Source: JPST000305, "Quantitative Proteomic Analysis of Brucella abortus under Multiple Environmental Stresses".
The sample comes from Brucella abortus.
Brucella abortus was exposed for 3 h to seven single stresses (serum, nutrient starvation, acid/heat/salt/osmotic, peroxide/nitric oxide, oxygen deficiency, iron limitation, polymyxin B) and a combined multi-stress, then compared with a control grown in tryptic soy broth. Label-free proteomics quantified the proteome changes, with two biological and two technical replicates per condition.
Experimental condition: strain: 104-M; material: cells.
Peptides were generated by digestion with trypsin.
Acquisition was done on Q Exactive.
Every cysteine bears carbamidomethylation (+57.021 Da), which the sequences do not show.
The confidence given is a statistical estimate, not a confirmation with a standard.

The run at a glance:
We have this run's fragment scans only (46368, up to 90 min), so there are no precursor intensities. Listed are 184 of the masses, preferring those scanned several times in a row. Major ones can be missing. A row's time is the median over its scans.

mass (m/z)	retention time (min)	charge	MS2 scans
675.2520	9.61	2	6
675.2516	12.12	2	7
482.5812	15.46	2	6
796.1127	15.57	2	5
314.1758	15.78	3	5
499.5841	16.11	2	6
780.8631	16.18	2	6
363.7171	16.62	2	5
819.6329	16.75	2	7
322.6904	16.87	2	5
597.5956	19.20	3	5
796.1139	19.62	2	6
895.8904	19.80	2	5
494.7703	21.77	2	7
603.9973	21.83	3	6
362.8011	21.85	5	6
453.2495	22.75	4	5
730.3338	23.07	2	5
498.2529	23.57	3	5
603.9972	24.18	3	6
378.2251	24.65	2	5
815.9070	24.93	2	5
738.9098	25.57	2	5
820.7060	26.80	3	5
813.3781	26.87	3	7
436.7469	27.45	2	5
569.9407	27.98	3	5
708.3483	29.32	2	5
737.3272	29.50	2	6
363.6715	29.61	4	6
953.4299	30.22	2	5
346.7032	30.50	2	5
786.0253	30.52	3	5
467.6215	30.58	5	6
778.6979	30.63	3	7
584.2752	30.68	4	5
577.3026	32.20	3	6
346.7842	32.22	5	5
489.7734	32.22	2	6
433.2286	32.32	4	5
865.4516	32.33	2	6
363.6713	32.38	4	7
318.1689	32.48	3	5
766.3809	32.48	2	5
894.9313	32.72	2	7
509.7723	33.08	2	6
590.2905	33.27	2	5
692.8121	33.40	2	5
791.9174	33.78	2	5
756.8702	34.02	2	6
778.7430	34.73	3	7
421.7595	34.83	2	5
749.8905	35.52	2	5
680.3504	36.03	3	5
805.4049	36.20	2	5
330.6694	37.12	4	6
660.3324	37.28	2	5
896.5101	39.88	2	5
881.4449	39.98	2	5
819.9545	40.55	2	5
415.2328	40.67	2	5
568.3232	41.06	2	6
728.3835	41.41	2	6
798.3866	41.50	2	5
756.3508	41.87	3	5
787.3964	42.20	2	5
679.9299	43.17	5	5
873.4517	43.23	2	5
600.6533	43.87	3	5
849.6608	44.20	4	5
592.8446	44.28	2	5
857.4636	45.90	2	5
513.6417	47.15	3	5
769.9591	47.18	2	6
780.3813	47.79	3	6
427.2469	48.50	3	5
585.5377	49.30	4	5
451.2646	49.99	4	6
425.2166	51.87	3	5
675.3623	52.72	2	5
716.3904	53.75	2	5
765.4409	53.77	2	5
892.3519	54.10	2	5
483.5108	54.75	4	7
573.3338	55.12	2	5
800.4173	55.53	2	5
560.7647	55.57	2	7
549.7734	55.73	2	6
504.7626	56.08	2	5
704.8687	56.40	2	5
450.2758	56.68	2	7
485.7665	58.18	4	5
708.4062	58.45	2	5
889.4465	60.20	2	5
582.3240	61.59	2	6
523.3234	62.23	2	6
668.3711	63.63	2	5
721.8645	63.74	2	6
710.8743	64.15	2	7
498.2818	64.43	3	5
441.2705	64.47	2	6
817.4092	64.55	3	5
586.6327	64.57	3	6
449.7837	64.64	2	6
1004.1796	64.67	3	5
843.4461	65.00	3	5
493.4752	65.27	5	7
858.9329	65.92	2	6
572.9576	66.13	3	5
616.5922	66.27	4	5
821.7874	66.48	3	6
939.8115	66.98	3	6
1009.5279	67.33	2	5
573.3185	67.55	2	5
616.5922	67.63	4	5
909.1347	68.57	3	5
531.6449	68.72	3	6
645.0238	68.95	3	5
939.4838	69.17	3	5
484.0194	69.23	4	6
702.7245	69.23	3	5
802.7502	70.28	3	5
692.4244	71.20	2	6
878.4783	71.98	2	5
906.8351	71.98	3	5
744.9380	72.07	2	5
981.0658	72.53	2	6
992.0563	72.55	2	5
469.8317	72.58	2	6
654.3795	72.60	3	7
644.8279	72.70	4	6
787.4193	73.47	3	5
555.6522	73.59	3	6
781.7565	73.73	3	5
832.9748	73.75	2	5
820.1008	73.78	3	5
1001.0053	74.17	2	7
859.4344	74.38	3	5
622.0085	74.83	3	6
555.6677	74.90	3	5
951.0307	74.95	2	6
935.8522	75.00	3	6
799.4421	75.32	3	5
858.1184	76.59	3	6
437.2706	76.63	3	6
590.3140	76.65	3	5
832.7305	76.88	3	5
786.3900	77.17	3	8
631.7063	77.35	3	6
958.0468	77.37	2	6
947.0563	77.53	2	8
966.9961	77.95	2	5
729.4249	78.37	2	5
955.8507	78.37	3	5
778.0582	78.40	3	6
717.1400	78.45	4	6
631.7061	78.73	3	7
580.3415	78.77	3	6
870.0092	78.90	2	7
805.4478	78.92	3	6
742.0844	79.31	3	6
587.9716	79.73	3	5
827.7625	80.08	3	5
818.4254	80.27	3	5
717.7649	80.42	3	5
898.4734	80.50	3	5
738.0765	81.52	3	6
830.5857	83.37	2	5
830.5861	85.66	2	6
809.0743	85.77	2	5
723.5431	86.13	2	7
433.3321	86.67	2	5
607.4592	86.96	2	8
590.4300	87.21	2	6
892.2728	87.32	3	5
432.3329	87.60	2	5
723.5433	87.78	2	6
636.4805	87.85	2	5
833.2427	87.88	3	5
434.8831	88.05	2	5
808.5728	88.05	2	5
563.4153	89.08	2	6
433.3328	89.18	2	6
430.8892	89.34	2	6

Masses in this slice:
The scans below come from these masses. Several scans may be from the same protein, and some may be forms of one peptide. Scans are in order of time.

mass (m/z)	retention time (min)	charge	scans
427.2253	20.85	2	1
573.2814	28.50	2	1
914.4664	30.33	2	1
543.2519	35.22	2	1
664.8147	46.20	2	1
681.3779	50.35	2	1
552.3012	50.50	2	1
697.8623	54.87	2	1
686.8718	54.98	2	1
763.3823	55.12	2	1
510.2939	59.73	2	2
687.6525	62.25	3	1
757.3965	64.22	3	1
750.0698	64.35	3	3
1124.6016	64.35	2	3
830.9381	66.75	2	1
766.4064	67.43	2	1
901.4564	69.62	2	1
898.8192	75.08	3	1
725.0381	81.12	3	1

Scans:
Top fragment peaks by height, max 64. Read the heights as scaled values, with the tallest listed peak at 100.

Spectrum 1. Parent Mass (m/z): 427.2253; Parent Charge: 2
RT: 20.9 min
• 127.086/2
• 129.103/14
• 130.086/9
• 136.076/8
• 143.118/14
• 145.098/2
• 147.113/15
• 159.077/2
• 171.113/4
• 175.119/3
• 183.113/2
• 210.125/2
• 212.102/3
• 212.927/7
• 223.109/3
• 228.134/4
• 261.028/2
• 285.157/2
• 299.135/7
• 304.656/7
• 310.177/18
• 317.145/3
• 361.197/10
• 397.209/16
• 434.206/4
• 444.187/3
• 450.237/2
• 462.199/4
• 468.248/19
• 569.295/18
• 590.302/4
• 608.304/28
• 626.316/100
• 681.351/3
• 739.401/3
Fragment annotation:
147.113 → y1
310.177 → y2
397.209 → y3
468.248 → y4
569.295 → y5
626.316 → y6
739.401 → y7
228.134 → b3
285.157 → b4
129.103 → y1-H2O
130.086 → y1-NH3
450.237 → y4-H2O
608.304 → y6-H2O
304.656 → y6-H2O 2+
361.197 → y7-H2O 2+
210.125 → b3-H2O
143.118 → internal-GL-CO
159.077 → internal-GT
171.113 → internal-GL
317.145 → internal-GTAS
136.076 → immonium Y
Possible sequences:
* GGLGTASYK (confidence 0.99)
Protein: Peptidase, T4 family (BruAb2_0832, Q577F9)

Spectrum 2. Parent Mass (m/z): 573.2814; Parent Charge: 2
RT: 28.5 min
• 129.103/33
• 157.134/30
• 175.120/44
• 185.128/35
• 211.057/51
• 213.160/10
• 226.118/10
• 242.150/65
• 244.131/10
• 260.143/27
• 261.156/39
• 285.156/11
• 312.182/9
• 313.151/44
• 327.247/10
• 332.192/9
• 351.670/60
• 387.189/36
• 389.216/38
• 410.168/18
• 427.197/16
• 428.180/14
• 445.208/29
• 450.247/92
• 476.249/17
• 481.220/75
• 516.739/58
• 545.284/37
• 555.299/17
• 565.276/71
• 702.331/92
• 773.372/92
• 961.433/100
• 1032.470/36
Fragment annotation:
175.120 → y1
450.247 → y4
565.276 → y5
702.331 → y6
351.670 → y6 2+
773.372 → y7
387.189 → y7 2+
961.433 → y9
481.220 → y9 2+
1032.470 → y10
516.739 → y10 2+
185.128 → b2
242.150 → b3
157.134 → a2
Possible sequences:
* IAGMAHDGFAR (confidence 0.99)
Protein: Peptidase, T4 family (BruAb2_0832, Q577F9)

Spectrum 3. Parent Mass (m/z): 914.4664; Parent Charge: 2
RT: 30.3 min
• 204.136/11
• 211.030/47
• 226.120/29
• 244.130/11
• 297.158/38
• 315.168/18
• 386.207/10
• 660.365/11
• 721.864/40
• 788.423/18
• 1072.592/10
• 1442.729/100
Fragment annotation:
204.136 → y2
660.365 → y8
788.423 → y10
1072.592 → y13
1442.729 → y17
721.864 → y17 2+
244.130 → b3
315.168 → b4
386.207 → b5
226.120 → b3-H2O
297.158 → b4-H2O
Possible sequences:
* AATAAPSGEGNIGAGAGATVGK (confidence 0.90)
Protein: Peptidase, T4 family (BruAb2_0832, Q577F9)

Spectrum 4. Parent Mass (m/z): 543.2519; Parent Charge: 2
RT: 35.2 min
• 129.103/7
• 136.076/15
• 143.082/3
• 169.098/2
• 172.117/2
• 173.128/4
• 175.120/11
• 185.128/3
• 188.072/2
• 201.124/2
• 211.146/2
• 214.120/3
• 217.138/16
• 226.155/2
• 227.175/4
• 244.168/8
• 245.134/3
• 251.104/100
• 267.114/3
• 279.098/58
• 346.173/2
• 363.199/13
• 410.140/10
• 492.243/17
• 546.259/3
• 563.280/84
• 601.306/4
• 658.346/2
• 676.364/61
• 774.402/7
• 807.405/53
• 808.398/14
Fragment annotation:
175.120 → y1
363.199 → y3
492.243 → y4
563.280 → y5
676.364 → y6
807.405 → y7
279.098 → b2
410.140 → b3
346.173 → y3-NH3
546.259 → y5-NH3
251.104 → a2
185.128 → internal-IA
217.138 → internal-MI-CO
245.134 → internal-MI
136.076 → immonium Y
Possible sequences:
* DYMIAESTR (confidence 0.99)
Protein: Peptidase, T4 family (BruAb2_0832, Q577F9)

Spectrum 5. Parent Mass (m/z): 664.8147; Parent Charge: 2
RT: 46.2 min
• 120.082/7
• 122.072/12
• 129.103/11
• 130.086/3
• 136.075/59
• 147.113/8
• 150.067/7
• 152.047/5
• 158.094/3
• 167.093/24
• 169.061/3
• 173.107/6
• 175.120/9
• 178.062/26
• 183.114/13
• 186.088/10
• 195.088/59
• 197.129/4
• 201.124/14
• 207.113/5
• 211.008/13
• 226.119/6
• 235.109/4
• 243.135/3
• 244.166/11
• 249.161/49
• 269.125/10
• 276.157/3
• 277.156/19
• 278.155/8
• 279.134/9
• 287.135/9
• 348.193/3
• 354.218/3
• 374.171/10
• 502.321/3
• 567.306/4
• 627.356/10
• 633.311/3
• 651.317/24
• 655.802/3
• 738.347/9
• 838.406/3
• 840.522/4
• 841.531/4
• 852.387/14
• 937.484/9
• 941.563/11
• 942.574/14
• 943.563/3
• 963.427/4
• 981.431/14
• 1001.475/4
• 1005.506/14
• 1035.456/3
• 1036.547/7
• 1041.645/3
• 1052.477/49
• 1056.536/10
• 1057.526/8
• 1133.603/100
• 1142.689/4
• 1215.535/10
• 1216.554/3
Fragment annotation:
147.113 → y1
278.155 → y2
651.317 → y5
738.347 → y6
852.387 → y7
981.431 → y8
1052.477 → y9
1215.535 → y10
277.156 → b2
348.193 → b3
129.103 → y1-H2O
130.086 → y1-NH3
633.311 → y5-H2O
963.427 → y8-H2O
1035.456 → y9-NH3
249.161 → a2
655.802 → precursor-H2O 2+
374.171 → internal-PFE
120.082 → immonium F
136.075 → immonium Y
Possible sequences:
* IYAENSPFEMK (confidence 0.99)
Protein: Hypothetical exonuclease (BruAb2_0946, Q576V5)

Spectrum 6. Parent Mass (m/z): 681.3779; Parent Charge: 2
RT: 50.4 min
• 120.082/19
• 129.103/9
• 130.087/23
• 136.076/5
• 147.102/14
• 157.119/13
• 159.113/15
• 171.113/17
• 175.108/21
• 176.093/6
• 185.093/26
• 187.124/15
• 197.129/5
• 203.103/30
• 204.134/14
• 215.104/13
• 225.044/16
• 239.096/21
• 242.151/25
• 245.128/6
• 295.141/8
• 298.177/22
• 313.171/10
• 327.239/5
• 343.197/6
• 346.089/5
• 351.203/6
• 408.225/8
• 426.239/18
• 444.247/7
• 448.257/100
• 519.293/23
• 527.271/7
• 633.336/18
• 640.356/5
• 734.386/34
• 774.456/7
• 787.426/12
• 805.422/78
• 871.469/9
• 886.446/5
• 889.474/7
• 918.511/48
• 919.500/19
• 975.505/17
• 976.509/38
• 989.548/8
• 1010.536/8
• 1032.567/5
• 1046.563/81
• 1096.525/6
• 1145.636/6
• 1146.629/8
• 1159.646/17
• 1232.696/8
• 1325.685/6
Fragment annotation:
204.134 → y2
351.203 → y3
448.257 → y4
519.293 → y5
633.336 → y6
734.386 → y7
805.422 → y8
918.511 → y9
989.548 → y10
1046.563 → y11
1159.646 → y12
203.103 → b2
444.247 → b5
129.103 → y1-H2O
130.087 → y1-NH3
185.093 → b2-H2O
298.177 → b3-H2O
426.239 → b5-H2O
175.108 → a2
171.113 → internal-IG
242.151 → internal-IGA
245.128 → internal-PF
343.197 → internal-TIGA
120.082 → immonium F
Possible sequences:
* TTIGAIATNAPFGK (confidence 0.99)
Protein: Peptidase, T4 family (BruAb2_0832, Q577F9)

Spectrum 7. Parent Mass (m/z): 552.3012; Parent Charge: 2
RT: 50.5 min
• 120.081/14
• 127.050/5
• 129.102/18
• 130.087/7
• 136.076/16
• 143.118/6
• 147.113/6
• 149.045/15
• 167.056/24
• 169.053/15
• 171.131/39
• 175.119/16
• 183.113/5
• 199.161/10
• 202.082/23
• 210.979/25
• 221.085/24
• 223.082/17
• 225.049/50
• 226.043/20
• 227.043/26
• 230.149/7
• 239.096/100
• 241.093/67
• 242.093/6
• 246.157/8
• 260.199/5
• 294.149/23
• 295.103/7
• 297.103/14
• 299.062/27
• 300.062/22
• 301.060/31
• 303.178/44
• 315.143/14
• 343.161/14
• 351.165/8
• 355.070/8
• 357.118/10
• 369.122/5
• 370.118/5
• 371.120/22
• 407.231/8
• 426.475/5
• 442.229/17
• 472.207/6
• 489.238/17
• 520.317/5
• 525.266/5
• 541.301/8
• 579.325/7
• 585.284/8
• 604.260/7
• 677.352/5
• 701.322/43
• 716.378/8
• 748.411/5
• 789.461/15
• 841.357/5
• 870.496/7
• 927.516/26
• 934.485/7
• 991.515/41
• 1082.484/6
Fragment annotation: no ion series assigned
Possible sequences: no confident match
A peptide near this m/z would explain some peaks: IGGEDLLIM(ox)K, charge 2, m/z 552.80; its peaks: y1 147.113, y2 294.149, y3 407.231, b5 472.207, y4 520.317, b6 585.284, y9 991.515

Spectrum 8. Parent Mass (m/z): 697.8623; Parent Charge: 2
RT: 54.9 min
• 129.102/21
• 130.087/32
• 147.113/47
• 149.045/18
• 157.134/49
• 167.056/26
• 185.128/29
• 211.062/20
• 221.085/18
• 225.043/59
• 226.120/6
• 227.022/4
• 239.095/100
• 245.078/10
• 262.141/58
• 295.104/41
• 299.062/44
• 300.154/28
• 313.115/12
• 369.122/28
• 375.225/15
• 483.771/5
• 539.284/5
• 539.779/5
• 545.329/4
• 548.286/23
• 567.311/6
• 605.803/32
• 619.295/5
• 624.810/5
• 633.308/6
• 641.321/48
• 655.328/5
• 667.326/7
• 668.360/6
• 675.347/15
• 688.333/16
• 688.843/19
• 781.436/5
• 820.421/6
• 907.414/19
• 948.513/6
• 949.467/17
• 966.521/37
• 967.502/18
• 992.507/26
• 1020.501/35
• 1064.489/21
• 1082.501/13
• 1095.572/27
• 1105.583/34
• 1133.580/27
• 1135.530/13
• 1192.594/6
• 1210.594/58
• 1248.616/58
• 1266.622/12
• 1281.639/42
Fragment annotation: no ion series assigned
Possible sequences: no reliable match

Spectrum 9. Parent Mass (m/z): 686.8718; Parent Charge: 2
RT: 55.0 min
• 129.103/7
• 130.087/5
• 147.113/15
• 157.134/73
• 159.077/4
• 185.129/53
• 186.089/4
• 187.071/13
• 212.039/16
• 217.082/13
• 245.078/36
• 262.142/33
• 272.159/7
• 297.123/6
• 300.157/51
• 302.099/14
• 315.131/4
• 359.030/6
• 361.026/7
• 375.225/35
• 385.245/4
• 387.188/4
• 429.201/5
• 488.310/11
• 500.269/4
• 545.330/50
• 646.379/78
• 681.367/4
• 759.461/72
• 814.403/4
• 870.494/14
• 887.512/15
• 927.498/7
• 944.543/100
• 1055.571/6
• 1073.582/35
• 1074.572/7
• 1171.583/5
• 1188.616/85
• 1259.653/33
Fragment annotation:
147.113 → y1
262.142 → y2
375.225 → y3
488.310 → y4
545.330 → y5
646.379 → y6
759.461 → y7
944.543 → y9
1073.582 → y10
1188.616 → y11
1259.653 → y12
185.129 → b2
300.157 → b3
429.201 → b4
129.103 → y1-H2O
130.087 → y1-NH3
870.494 → y8-NH3
1055.571 → y10-H2O
1171.583 → y11-NH3
157.134 → a2
272.159 → a3
159.077 → internal-TG
186.089 → internal-GQ
187.071 → internal-AD
217.082 → internal-DE-CO
245.078 → internal-DE
302.099 → internal-DEG
315.131 → internal-EGQ
385.245 → internal-LTGL
Possible sequences:
* LADEGQLTGLLDK (confidence 0.99)
Protein: Glycine cleavage system H protein (gcvH, Q2YKY0)

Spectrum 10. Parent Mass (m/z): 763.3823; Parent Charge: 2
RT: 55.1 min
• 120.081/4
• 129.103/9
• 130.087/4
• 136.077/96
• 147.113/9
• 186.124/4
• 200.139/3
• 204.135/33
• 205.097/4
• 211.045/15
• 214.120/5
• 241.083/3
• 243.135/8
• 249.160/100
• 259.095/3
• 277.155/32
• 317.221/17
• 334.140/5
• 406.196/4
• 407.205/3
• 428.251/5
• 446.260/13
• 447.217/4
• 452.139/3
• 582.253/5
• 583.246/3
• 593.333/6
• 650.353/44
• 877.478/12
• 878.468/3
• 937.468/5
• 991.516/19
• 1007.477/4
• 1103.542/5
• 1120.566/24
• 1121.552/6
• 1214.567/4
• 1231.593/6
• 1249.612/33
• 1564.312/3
Fragment annotation:
147.113 → y1
204.135 → y2
317.221 → y3
446.260 → y4
593.333 → y5
650.353 → y6
877.478 → y8
991.516 → y9
1120.566 → y10
1249.612 → y11
277.155 → b2
406.196 → b3
129.103 → y1-H2O
130.087 → y1-NH3
186.124 → y2-H2O
428.251 → y4-H2O
1103.542 → y10-NH3
1231.593 → y11-H2O
249.160 → a2
205.097 → internal-GF
241.083 → internal-EE-H2O
243.135 → internal-LE
259.095 → internal-EE
334.140 → internal-GFE
120.081 → immonium F
136.077 → immonium Y
Possible sequences:
* YLEENNLGFEIGK (confidence 0.99)
Protein: Peptidase, T4 family (BruAb2_0832, Q577F9)

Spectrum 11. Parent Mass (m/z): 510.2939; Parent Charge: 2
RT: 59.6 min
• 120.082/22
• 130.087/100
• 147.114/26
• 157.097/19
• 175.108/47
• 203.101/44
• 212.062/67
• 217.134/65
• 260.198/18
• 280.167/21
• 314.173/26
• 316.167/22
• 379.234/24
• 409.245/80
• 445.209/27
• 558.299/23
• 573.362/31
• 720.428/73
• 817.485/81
Fragment annotation:
147.114 → y1
260.198 → y2
573.362 → y5
720.428 → y6
817.485 → y7
409.245 → y7 2+
203.101 → b2
130.087 → y1-NH3
175.108 → a2
314.173 → internal-AEL
316.167 → internal-PFA
445.209 → internal-PFAE
120.082 → immonium F
Possible sequences:
* TTPFAELLK (confidence 0.99)
Protein: Hypothetical exonuclease (BruAb2_0946, Q576V5)

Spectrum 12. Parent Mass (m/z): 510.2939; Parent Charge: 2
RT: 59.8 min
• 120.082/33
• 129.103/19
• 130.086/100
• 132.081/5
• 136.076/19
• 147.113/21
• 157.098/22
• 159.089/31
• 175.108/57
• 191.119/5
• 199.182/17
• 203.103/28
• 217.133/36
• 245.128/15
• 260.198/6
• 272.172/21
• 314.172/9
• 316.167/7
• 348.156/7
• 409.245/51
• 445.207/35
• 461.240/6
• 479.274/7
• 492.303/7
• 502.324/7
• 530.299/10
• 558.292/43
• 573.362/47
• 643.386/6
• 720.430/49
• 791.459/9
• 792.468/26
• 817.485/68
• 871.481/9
The same precursor as scan 11 and at about the same time. Recurring here: that scan's b2, y1, y2, y5, y6, y7 and y7 2+.
Fragment annotation:
147.113 → y1
260.198 → y2
502.324 → y4
573.362 → y5
720.430 → y6
817.485 → y7
409.245 → y7 2+
203.103 → b2
129.103 → y1-H2O
130.086 → y1-NH3
175.108 → a2
217.133 → internal-PF-CO
245.128 → internal-PF
314.172 → internal-AEL
316.167 → internal-PFA
348.156 → internal-FAE
445.207 → internal-PFAE
461.240 → internal-FAEL
558.292 → internal-PFAEL
120.082 → immonium F
Possible sequences:
* TTPFAELLK (confidence 0.99)
Protein: Hypothetical exonuclease (BruAb2_0946, Q576V5)

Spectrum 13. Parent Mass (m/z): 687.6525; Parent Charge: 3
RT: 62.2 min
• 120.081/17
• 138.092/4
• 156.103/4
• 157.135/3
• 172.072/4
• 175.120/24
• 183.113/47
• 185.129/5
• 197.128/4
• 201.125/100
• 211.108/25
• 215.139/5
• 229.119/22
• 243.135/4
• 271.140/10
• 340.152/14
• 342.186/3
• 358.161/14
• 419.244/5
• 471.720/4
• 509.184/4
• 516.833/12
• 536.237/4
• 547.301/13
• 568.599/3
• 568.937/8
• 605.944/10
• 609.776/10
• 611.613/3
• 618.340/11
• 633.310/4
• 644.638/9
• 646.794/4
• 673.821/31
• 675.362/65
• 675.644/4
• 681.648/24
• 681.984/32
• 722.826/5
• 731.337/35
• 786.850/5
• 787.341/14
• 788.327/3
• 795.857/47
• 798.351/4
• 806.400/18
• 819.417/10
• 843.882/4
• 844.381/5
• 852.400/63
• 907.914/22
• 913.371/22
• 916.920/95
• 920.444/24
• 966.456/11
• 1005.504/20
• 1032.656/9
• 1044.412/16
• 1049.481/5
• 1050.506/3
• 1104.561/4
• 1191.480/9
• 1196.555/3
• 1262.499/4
Fragment annotation: no ion series assigned
Possible sequences: unidentified

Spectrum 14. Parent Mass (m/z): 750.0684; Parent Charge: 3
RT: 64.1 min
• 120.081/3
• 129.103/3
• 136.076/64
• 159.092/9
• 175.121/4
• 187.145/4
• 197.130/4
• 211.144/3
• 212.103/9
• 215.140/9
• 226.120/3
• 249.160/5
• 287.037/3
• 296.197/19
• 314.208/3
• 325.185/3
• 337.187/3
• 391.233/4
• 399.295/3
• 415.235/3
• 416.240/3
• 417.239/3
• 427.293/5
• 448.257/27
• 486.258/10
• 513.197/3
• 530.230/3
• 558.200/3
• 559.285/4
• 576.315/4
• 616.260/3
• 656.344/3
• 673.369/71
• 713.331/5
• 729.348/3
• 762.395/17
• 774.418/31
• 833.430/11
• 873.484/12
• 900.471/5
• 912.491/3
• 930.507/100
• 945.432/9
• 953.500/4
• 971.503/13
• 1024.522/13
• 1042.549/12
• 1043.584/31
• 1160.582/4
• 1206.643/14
Fragment annotation:
391.233 → y3
448.257 → y4
576.315 → y5
673.369 → y6
337.187 → y6 2+
774.418 → y7
873.484 → y8
930.507 → y9
1043.584 → y10
1206.643 → y11
215.140 → b2
314.208 → b3
427.293 → b4
900.471 → b8
971.503 → b9
1042.549 → b10
129.103 → y1-H2O
559.285 → y5-NH3
656.344 → y6-NH3
912.491 → y9-H2O
197.130 → b2-H2O
296.197 → b3-H2O
953.500 → b9-H2O
1024.522 → b10-H2O
187.145 → a2
399.295 → a4
226.120 → internal-PQ
120.081 → immonium F
136.076 → immonium Y
Possible sequences:
* LTVLSEEQAAYIGVTPQGPFK (confidence 0.99)
Protein: Adenosylhomocysteinase (ahcY, Q57AG3)

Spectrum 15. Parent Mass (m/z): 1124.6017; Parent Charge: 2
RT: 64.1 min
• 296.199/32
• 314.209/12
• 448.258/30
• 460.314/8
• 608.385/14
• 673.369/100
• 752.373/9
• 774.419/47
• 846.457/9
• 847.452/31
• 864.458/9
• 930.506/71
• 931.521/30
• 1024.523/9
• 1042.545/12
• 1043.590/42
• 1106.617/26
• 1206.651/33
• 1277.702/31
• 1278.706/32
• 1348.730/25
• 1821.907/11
The same neutral mass as scan 14, in a different charge state and at about the same time. Recurring here: scan 14's b3, b10, y4, y6, y7, y9, y10 and y11.
Fragment annotation:
448.258 → y4
673.369 → y6
774.419 → y7
930.506 → y9
1043.590 → y10
1206.651 → y11
1277.702 → y12
1348.730 → y13
1821.907 → y17
314.209 → b3
1042.545 → b10
296.199 → b3-H2O
1278.706 → y12 13C
Possible sequences:
* LTVLSEEQAAYIGVTPQGPFK (confidence 0.99)
Protein: Adenosylhomocysteinase (ahcY, Q57AG3)

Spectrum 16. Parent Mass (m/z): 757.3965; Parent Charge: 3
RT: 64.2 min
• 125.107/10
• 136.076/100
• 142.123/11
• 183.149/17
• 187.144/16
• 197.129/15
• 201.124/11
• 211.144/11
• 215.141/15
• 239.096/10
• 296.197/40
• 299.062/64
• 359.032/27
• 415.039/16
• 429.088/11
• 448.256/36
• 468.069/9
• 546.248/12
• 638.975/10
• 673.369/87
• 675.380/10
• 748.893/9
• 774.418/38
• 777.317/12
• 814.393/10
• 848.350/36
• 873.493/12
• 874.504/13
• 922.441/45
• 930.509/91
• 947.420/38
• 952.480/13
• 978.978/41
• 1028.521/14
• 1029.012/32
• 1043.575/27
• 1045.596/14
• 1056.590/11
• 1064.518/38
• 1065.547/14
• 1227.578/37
Relative to scan 15, this peptide measures about 21.98 Da heavier. Shared peaks include scan 15's y4, y6, y7, y9 and y10. Moved by the same mass: scan 15's b10 to 1064.518.
Fragment annotation:
448.256 → y4
673.369 → y6
774.418 → y7
873.493 → y8
930.509 → y9
1043.575 → y10
814.393 → y15 2+
978.978 → y18 2+
1028.521 → y19 2+
215.141 → b2
922.441 → b8
1064.518 → b10
1227.578 → b11
197.129 → b2-H2O
296.197 → b3-H2O
187.144 → a2
201.124 → internal-TV
136.076 → immonium Y
874.504 → y8 13C
Possible sequences:
* LTVLSEEQAAYIGVTPQGPFK and a sodium ion in place of a proton (+21.982 Da), position not fixed by the fragments (confidence 0.90)
Protein: Adenosylhomocysteinase (ahcY, Q57AG3)

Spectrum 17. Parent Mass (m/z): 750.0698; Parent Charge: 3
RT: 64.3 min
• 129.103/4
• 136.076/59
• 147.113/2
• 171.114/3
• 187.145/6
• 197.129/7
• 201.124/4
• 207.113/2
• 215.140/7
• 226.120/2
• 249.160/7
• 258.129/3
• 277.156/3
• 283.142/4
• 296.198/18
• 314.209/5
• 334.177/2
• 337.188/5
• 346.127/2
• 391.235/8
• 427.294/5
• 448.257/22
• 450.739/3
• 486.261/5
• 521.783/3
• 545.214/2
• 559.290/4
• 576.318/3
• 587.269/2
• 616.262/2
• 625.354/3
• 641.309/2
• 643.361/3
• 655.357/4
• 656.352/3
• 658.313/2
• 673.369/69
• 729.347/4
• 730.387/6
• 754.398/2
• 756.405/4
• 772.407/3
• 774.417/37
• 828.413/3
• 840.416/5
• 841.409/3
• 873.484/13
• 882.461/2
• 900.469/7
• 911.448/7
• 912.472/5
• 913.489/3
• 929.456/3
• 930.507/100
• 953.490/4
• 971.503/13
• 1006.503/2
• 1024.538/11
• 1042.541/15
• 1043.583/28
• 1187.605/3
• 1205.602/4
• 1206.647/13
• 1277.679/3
The same neutral mass as scan 15, at another charge and at about the same time. Recurring here: scan 15's b10, y4, y6, y7, y9, y10, y11 and y12.
Fragment annotation:
147.113 → y1
391.235 → y3
448.257 → y4
576.318 → y5
673.369 → y6
337.188 → y6 2+
774.417 → y7
873.484 → y8
930.507 → y9
1043.583 → y10
1206.647 → y11
1277.679 → y12
911.448 → y17 2+
215.140 → b2
314.209 → b3
427.294 → b4
643.361 → b6
772.407 → b7
900.469 → b8
971.503 → b9
1042.541 → b10
1205.602 → b11
129.103 → y1-H2O
277.156 → y2-NH3
559.290 → y5-NH3
656.352 → y6-NH3
756.405 → y7-H2O
913.489 → y9-NH3
730.387 → y14-NH3 2+
197.129 → b2-H2O
296.198 → b3-H2O
625.354 → b6-H2O
754.398 → b7-H2O
882.461 → b8-H2O
953.490 → b9-H2O
1024.538 → b10-H2O
1187.605 → b11-H2O
187.145 → a2
171.114 → internal-IG
201.124 → internal-TV
226.120 → internal-PQ
283.142 → internal-PQG
334.177 → internal-YIG
346.127 → internal-SEE
136.076 → immonium Y
Possible sequences:
* LTVLSEEQAAYIGVTPQGPFK (confidence 0.99)
Protein: Adenosylhomocysteinase (ahcY, Q57AG3)

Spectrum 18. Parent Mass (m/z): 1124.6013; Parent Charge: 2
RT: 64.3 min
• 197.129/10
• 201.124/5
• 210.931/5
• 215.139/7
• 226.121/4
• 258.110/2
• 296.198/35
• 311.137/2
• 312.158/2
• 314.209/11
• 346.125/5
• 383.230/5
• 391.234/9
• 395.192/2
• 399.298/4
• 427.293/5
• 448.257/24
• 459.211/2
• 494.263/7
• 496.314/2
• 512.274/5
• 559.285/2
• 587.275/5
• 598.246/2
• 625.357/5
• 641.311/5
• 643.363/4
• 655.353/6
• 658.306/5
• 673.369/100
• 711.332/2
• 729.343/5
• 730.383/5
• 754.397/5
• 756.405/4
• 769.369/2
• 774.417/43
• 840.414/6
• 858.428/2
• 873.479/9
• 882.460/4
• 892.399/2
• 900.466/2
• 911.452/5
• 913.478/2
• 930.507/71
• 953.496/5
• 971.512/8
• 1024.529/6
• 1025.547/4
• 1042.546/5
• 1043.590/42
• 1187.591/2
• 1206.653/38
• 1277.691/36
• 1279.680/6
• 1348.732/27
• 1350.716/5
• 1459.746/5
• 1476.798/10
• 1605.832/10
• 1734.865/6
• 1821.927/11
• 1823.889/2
The same neutral mass as scan 17, at another charge and at about the same time. The peaks in common include that scan's y6, y7, y8, y9, y10, y11, y12 and y17 2+.
Fragment annotation:
391.234 → y3
448.257 → y4
673.369 → y6
774.417 → y7
873.479 → y8
930.507 → y9
1043.590 → y10
1206.653 → y11
1277.691 → y12
1348.732 → y13
1476.798 → y14
1605.832 → y15
1734.865 → y16
1821.927 → y17
911.452 → y17 2+
215.139 → b2
314.209 → b3
427.293 → b4
643.363 → b6
900.466 → b8
971.512 → b9
1042.546 → b10
559.285 → y5-NH3
756.405 → y7-H2O
913.478 → y9-NH3
1459.746 → y14-NH3
730.383 → y14-NH3 2+
197.129 → b2-H2O
296.198 → b3-H2O
496.314 → b5-H2O
625.357 → b6-H2O
754.397 → b7-H2O
882.460 → b8-H2O
953.496 → b9-H2O
1024.529 → b10-H2O
1187.591 → b11-H2O
399.298 → a4
201.124 → internal-TV
226.121 → internal-PQ
258.110 → internal-EQ
346.125 → internal-SEE
459.211 → internal-LSEE
Possible sequences:
* LTVLSEEQAAYIGVTPQGPFK (confidence 0.99)
Protein: Adenosylhomocysteinase (ahcY, Q57AG3)

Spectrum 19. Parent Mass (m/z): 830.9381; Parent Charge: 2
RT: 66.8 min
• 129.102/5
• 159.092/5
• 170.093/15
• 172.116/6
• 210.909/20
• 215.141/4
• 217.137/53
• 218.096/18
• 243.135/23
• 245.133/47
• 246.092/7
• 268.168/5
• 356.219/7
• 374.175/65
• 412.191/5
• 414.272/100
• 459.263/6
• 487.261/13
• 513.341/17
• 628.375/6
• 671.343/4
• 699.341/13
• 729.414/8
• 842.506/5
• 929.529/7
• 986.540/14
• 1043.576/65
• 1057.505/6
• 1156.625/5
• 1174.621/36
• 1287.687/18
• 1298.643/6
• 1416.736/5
Fragment annotation:
414.272 → y4
513.341 → y5
628.375 → y6
729.414 → y7
842.506 → y8
929.529 → y9
986.540 → y10
1043.576 → y11
1174.621 → y12
1287.687 → y13
1416.736 → y14
245.133 → b2
374.175 → b3
487.261 → b4
129.102 → y1-H2O
1156.625 → y12-H2O
217.137 → a2
459.263 → a4
215.141 → internal-IT
243.135 → internal-LE
246.092 → internal-MGG
268.168 → internal-PGI
356.219 → internal-LEL
Possible sequences:
* MLELMGGSITDVPGIK (confidence 0.99)
Protein: Peptidase, T4 family (BruAb2_0832, Q577F9)

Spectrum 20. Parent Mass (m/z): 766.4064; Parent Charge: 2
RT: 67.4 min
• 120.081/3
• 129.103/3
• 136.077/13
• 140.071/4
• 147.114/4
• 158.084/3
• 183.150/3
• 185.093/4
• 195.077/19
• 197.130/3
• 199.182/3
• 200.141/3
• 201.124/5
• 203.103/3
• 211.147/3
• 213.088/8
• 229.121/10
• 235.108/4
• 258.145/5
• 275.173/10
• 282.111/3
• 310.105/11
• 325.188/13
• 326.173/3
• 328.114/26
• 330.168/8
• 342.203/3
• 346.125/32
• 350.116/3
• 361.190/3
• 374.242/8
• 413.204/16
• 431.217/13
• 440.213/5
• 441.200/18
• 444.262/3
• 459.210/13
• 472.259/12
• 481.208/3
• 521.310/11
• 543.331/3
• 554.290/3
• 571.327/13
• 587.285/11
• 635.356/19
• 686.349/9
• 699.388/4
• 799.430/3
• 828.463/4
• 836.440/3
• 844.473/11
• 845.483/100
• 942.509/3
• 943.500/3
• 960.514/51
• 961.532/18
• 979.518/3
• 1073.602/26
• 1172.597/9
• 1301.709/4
Fragment annotation:
147.114 → y1
275.173 → y2
374.242 → y3
521.310 → y4
635.356 → y5
845.483 → y7
960.514 → y8
1073.602 → y9
1301.709 → y11
346.125 → b3
459.210 → b4
129.103 → y1-H2O
258.145 → y2-NH3
828.463 → y7-NH3
942.509 → y8-H2O
943.500 → y8-NH3
213.088 → b2-H2O
328.114 → b3-H2O
441.200 → b4-H2O
554.290 → b5-H2O
203.103 → a2
431.217 → a4
201.124 → internal-DL-CO
229.121 → internal-DL
325.188 → internal-PIN
326.173 → internal-LDP
330.168 → internal-TDL
342.203 → internal-DLL
361.190 → internal-NFV
440.213 → internal-DPIN
472.259 → internal-PINF
571.327 → internal-PINFV
699.388 → internal-PINFVQ
120.081 → immonium F
Possible sequences:
* ETDLLDPINFVQK (confidence 0.99)
Protein: Peptidase, T4 family (BruAb2_0832, Q577F9)

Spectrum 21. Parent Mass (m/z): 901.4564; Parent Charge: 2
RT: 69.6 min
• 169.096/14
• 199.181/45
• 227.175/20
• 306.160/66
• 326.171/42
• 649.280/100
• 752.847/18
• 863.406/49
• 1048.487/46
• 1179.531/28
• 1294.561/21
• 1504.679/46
Fragment annotation:
306.160 → y2
649.280 → y5
863.406 → y7
1048.487 → y9
1179.531 → y10
1294.561 → y11
1504.679 → y13
752.847 → y13 2+
227.175 → b2
199.181 → a2
169.096 → internal-AP
326.171 → internal-PLD
Possible sequences:
* LIAPLDMNATLPMDMR (confidence 0.99)
Protein: PcaH, protocatechuate 3,4-dioxygenase, beta subunit (pcaH, Q578D7)

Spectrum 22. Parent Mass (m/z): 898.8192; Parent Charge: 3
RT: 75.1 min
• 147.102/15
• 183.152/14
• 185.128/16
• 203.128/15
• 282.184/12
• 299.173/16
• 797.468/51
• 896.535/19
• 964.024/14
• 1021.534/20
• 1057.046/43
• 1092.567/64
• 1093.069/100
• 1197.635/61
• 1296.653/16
Fragment annotation: no ion series assigned
Possible sequences: no peptide assigned

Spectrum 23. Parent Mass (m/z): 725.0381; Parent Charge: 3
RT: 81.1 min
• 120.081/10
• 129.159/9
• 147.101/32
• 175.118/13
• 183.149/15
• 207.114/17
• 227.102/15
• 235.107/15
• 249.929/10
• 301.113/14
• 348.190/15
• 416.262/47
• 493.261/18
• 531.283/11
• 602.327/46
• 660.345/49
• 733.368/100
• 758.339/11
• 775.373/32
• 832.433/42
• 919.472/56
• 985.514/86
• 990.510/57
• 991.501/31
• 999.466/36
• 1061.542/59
Fragment annotation:
175.118 → y1
416.262 → y4
531.283 → y5
602.327 → y6
733.368 → y7
832.433 → y8
919.472 → y9
990.510 → y10
1061.542 → y11
301.113 → b3
758.339 → b8
999.466 → b11
Possible sequences:
* DGQADVTAIGAIAASVMADAVAR (confidence 0.99)
Protein: Peptidase, T4 family (BruAb2_0832, Q577F9)

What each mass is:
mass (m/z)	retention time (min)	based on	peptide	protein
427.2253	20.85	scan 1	GGLGTASYK	Peptidase, T4 family (Q577F9)
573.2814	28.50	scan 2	IAGMAHDGFAR	Peptidase, T4 family (Q577F9)
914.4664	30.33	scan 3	AATAAPSGEGNIGAGAGATVGK	Peptidase, T4 family (Q577F9)
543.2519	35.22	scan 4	DYMIAESTR	Peptidase, T4 family (Q577F9)
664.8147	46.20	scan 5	IYAENSPFEMK	Hypothetical exonuclease (Q576V5)
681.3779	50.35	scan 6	TTIGAIATNAPFGK	Peptidase, T4 family (Q577F9)
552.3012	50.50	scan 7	no label	-
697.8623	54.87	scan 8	no label	-
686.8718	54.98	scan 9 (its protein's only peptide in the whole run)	LADEGQLTGLLDK	gcvH (rests on one peptide)
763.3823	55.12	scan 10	YLEENNLGFEIGK	Peptidase, T4 family (Q577F9)
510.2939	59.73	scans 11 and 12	TTPFAELLK	Hypothetical exonuclease (Q576V5)
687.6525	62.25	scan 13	no label	-
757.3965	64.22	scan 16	LTVLSEEQAAYIGVTPQGPFK with a sodium ion in place of a proton (+21.982 Da) (unlocalised)	ahcY
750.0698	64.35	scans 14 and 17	LTVLSEEQAAYIGVTPQGPFK	ahcY
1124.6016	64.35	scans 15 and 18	LTVLSEEQAAYIGVTPQGPFK	ahcY
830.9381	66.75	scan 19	MLELMGGSITDVPGIK	Peptidase, T4 family (Q577F9)
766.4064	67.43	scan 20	ETDLLDPINFVQK	Peptidase, T4 family (Q577F9)
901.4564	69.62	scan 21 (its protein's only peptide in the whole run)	LIAPLDMNATLPMDMR	pcaH (rests on one peptide)
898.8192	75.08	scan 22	no label	-
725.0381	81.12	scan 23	DGQADVTAIGAIAASVMADAVAR	Peptidase, T4 family (Q577F9)

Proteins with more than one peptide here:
- Scans 1, 2, 3, 4, 6, 10, 19, 20 and 23: 9 peptides of Peptidase, T4 family (BruAb2_0832, Q577F9). These scans cover residues 1-16, 53-65, 88-100, 134-155, 165-173, 234-247, 253-263, 287-309 and 327-335 of its 335 residues.
- Scans 5, 11 and 12: 2 peptides of Hypothetical exonuclease (BruAb2_0946, Q576V5). These scans cover residues 235-243 and 252-262 of its 332 residues.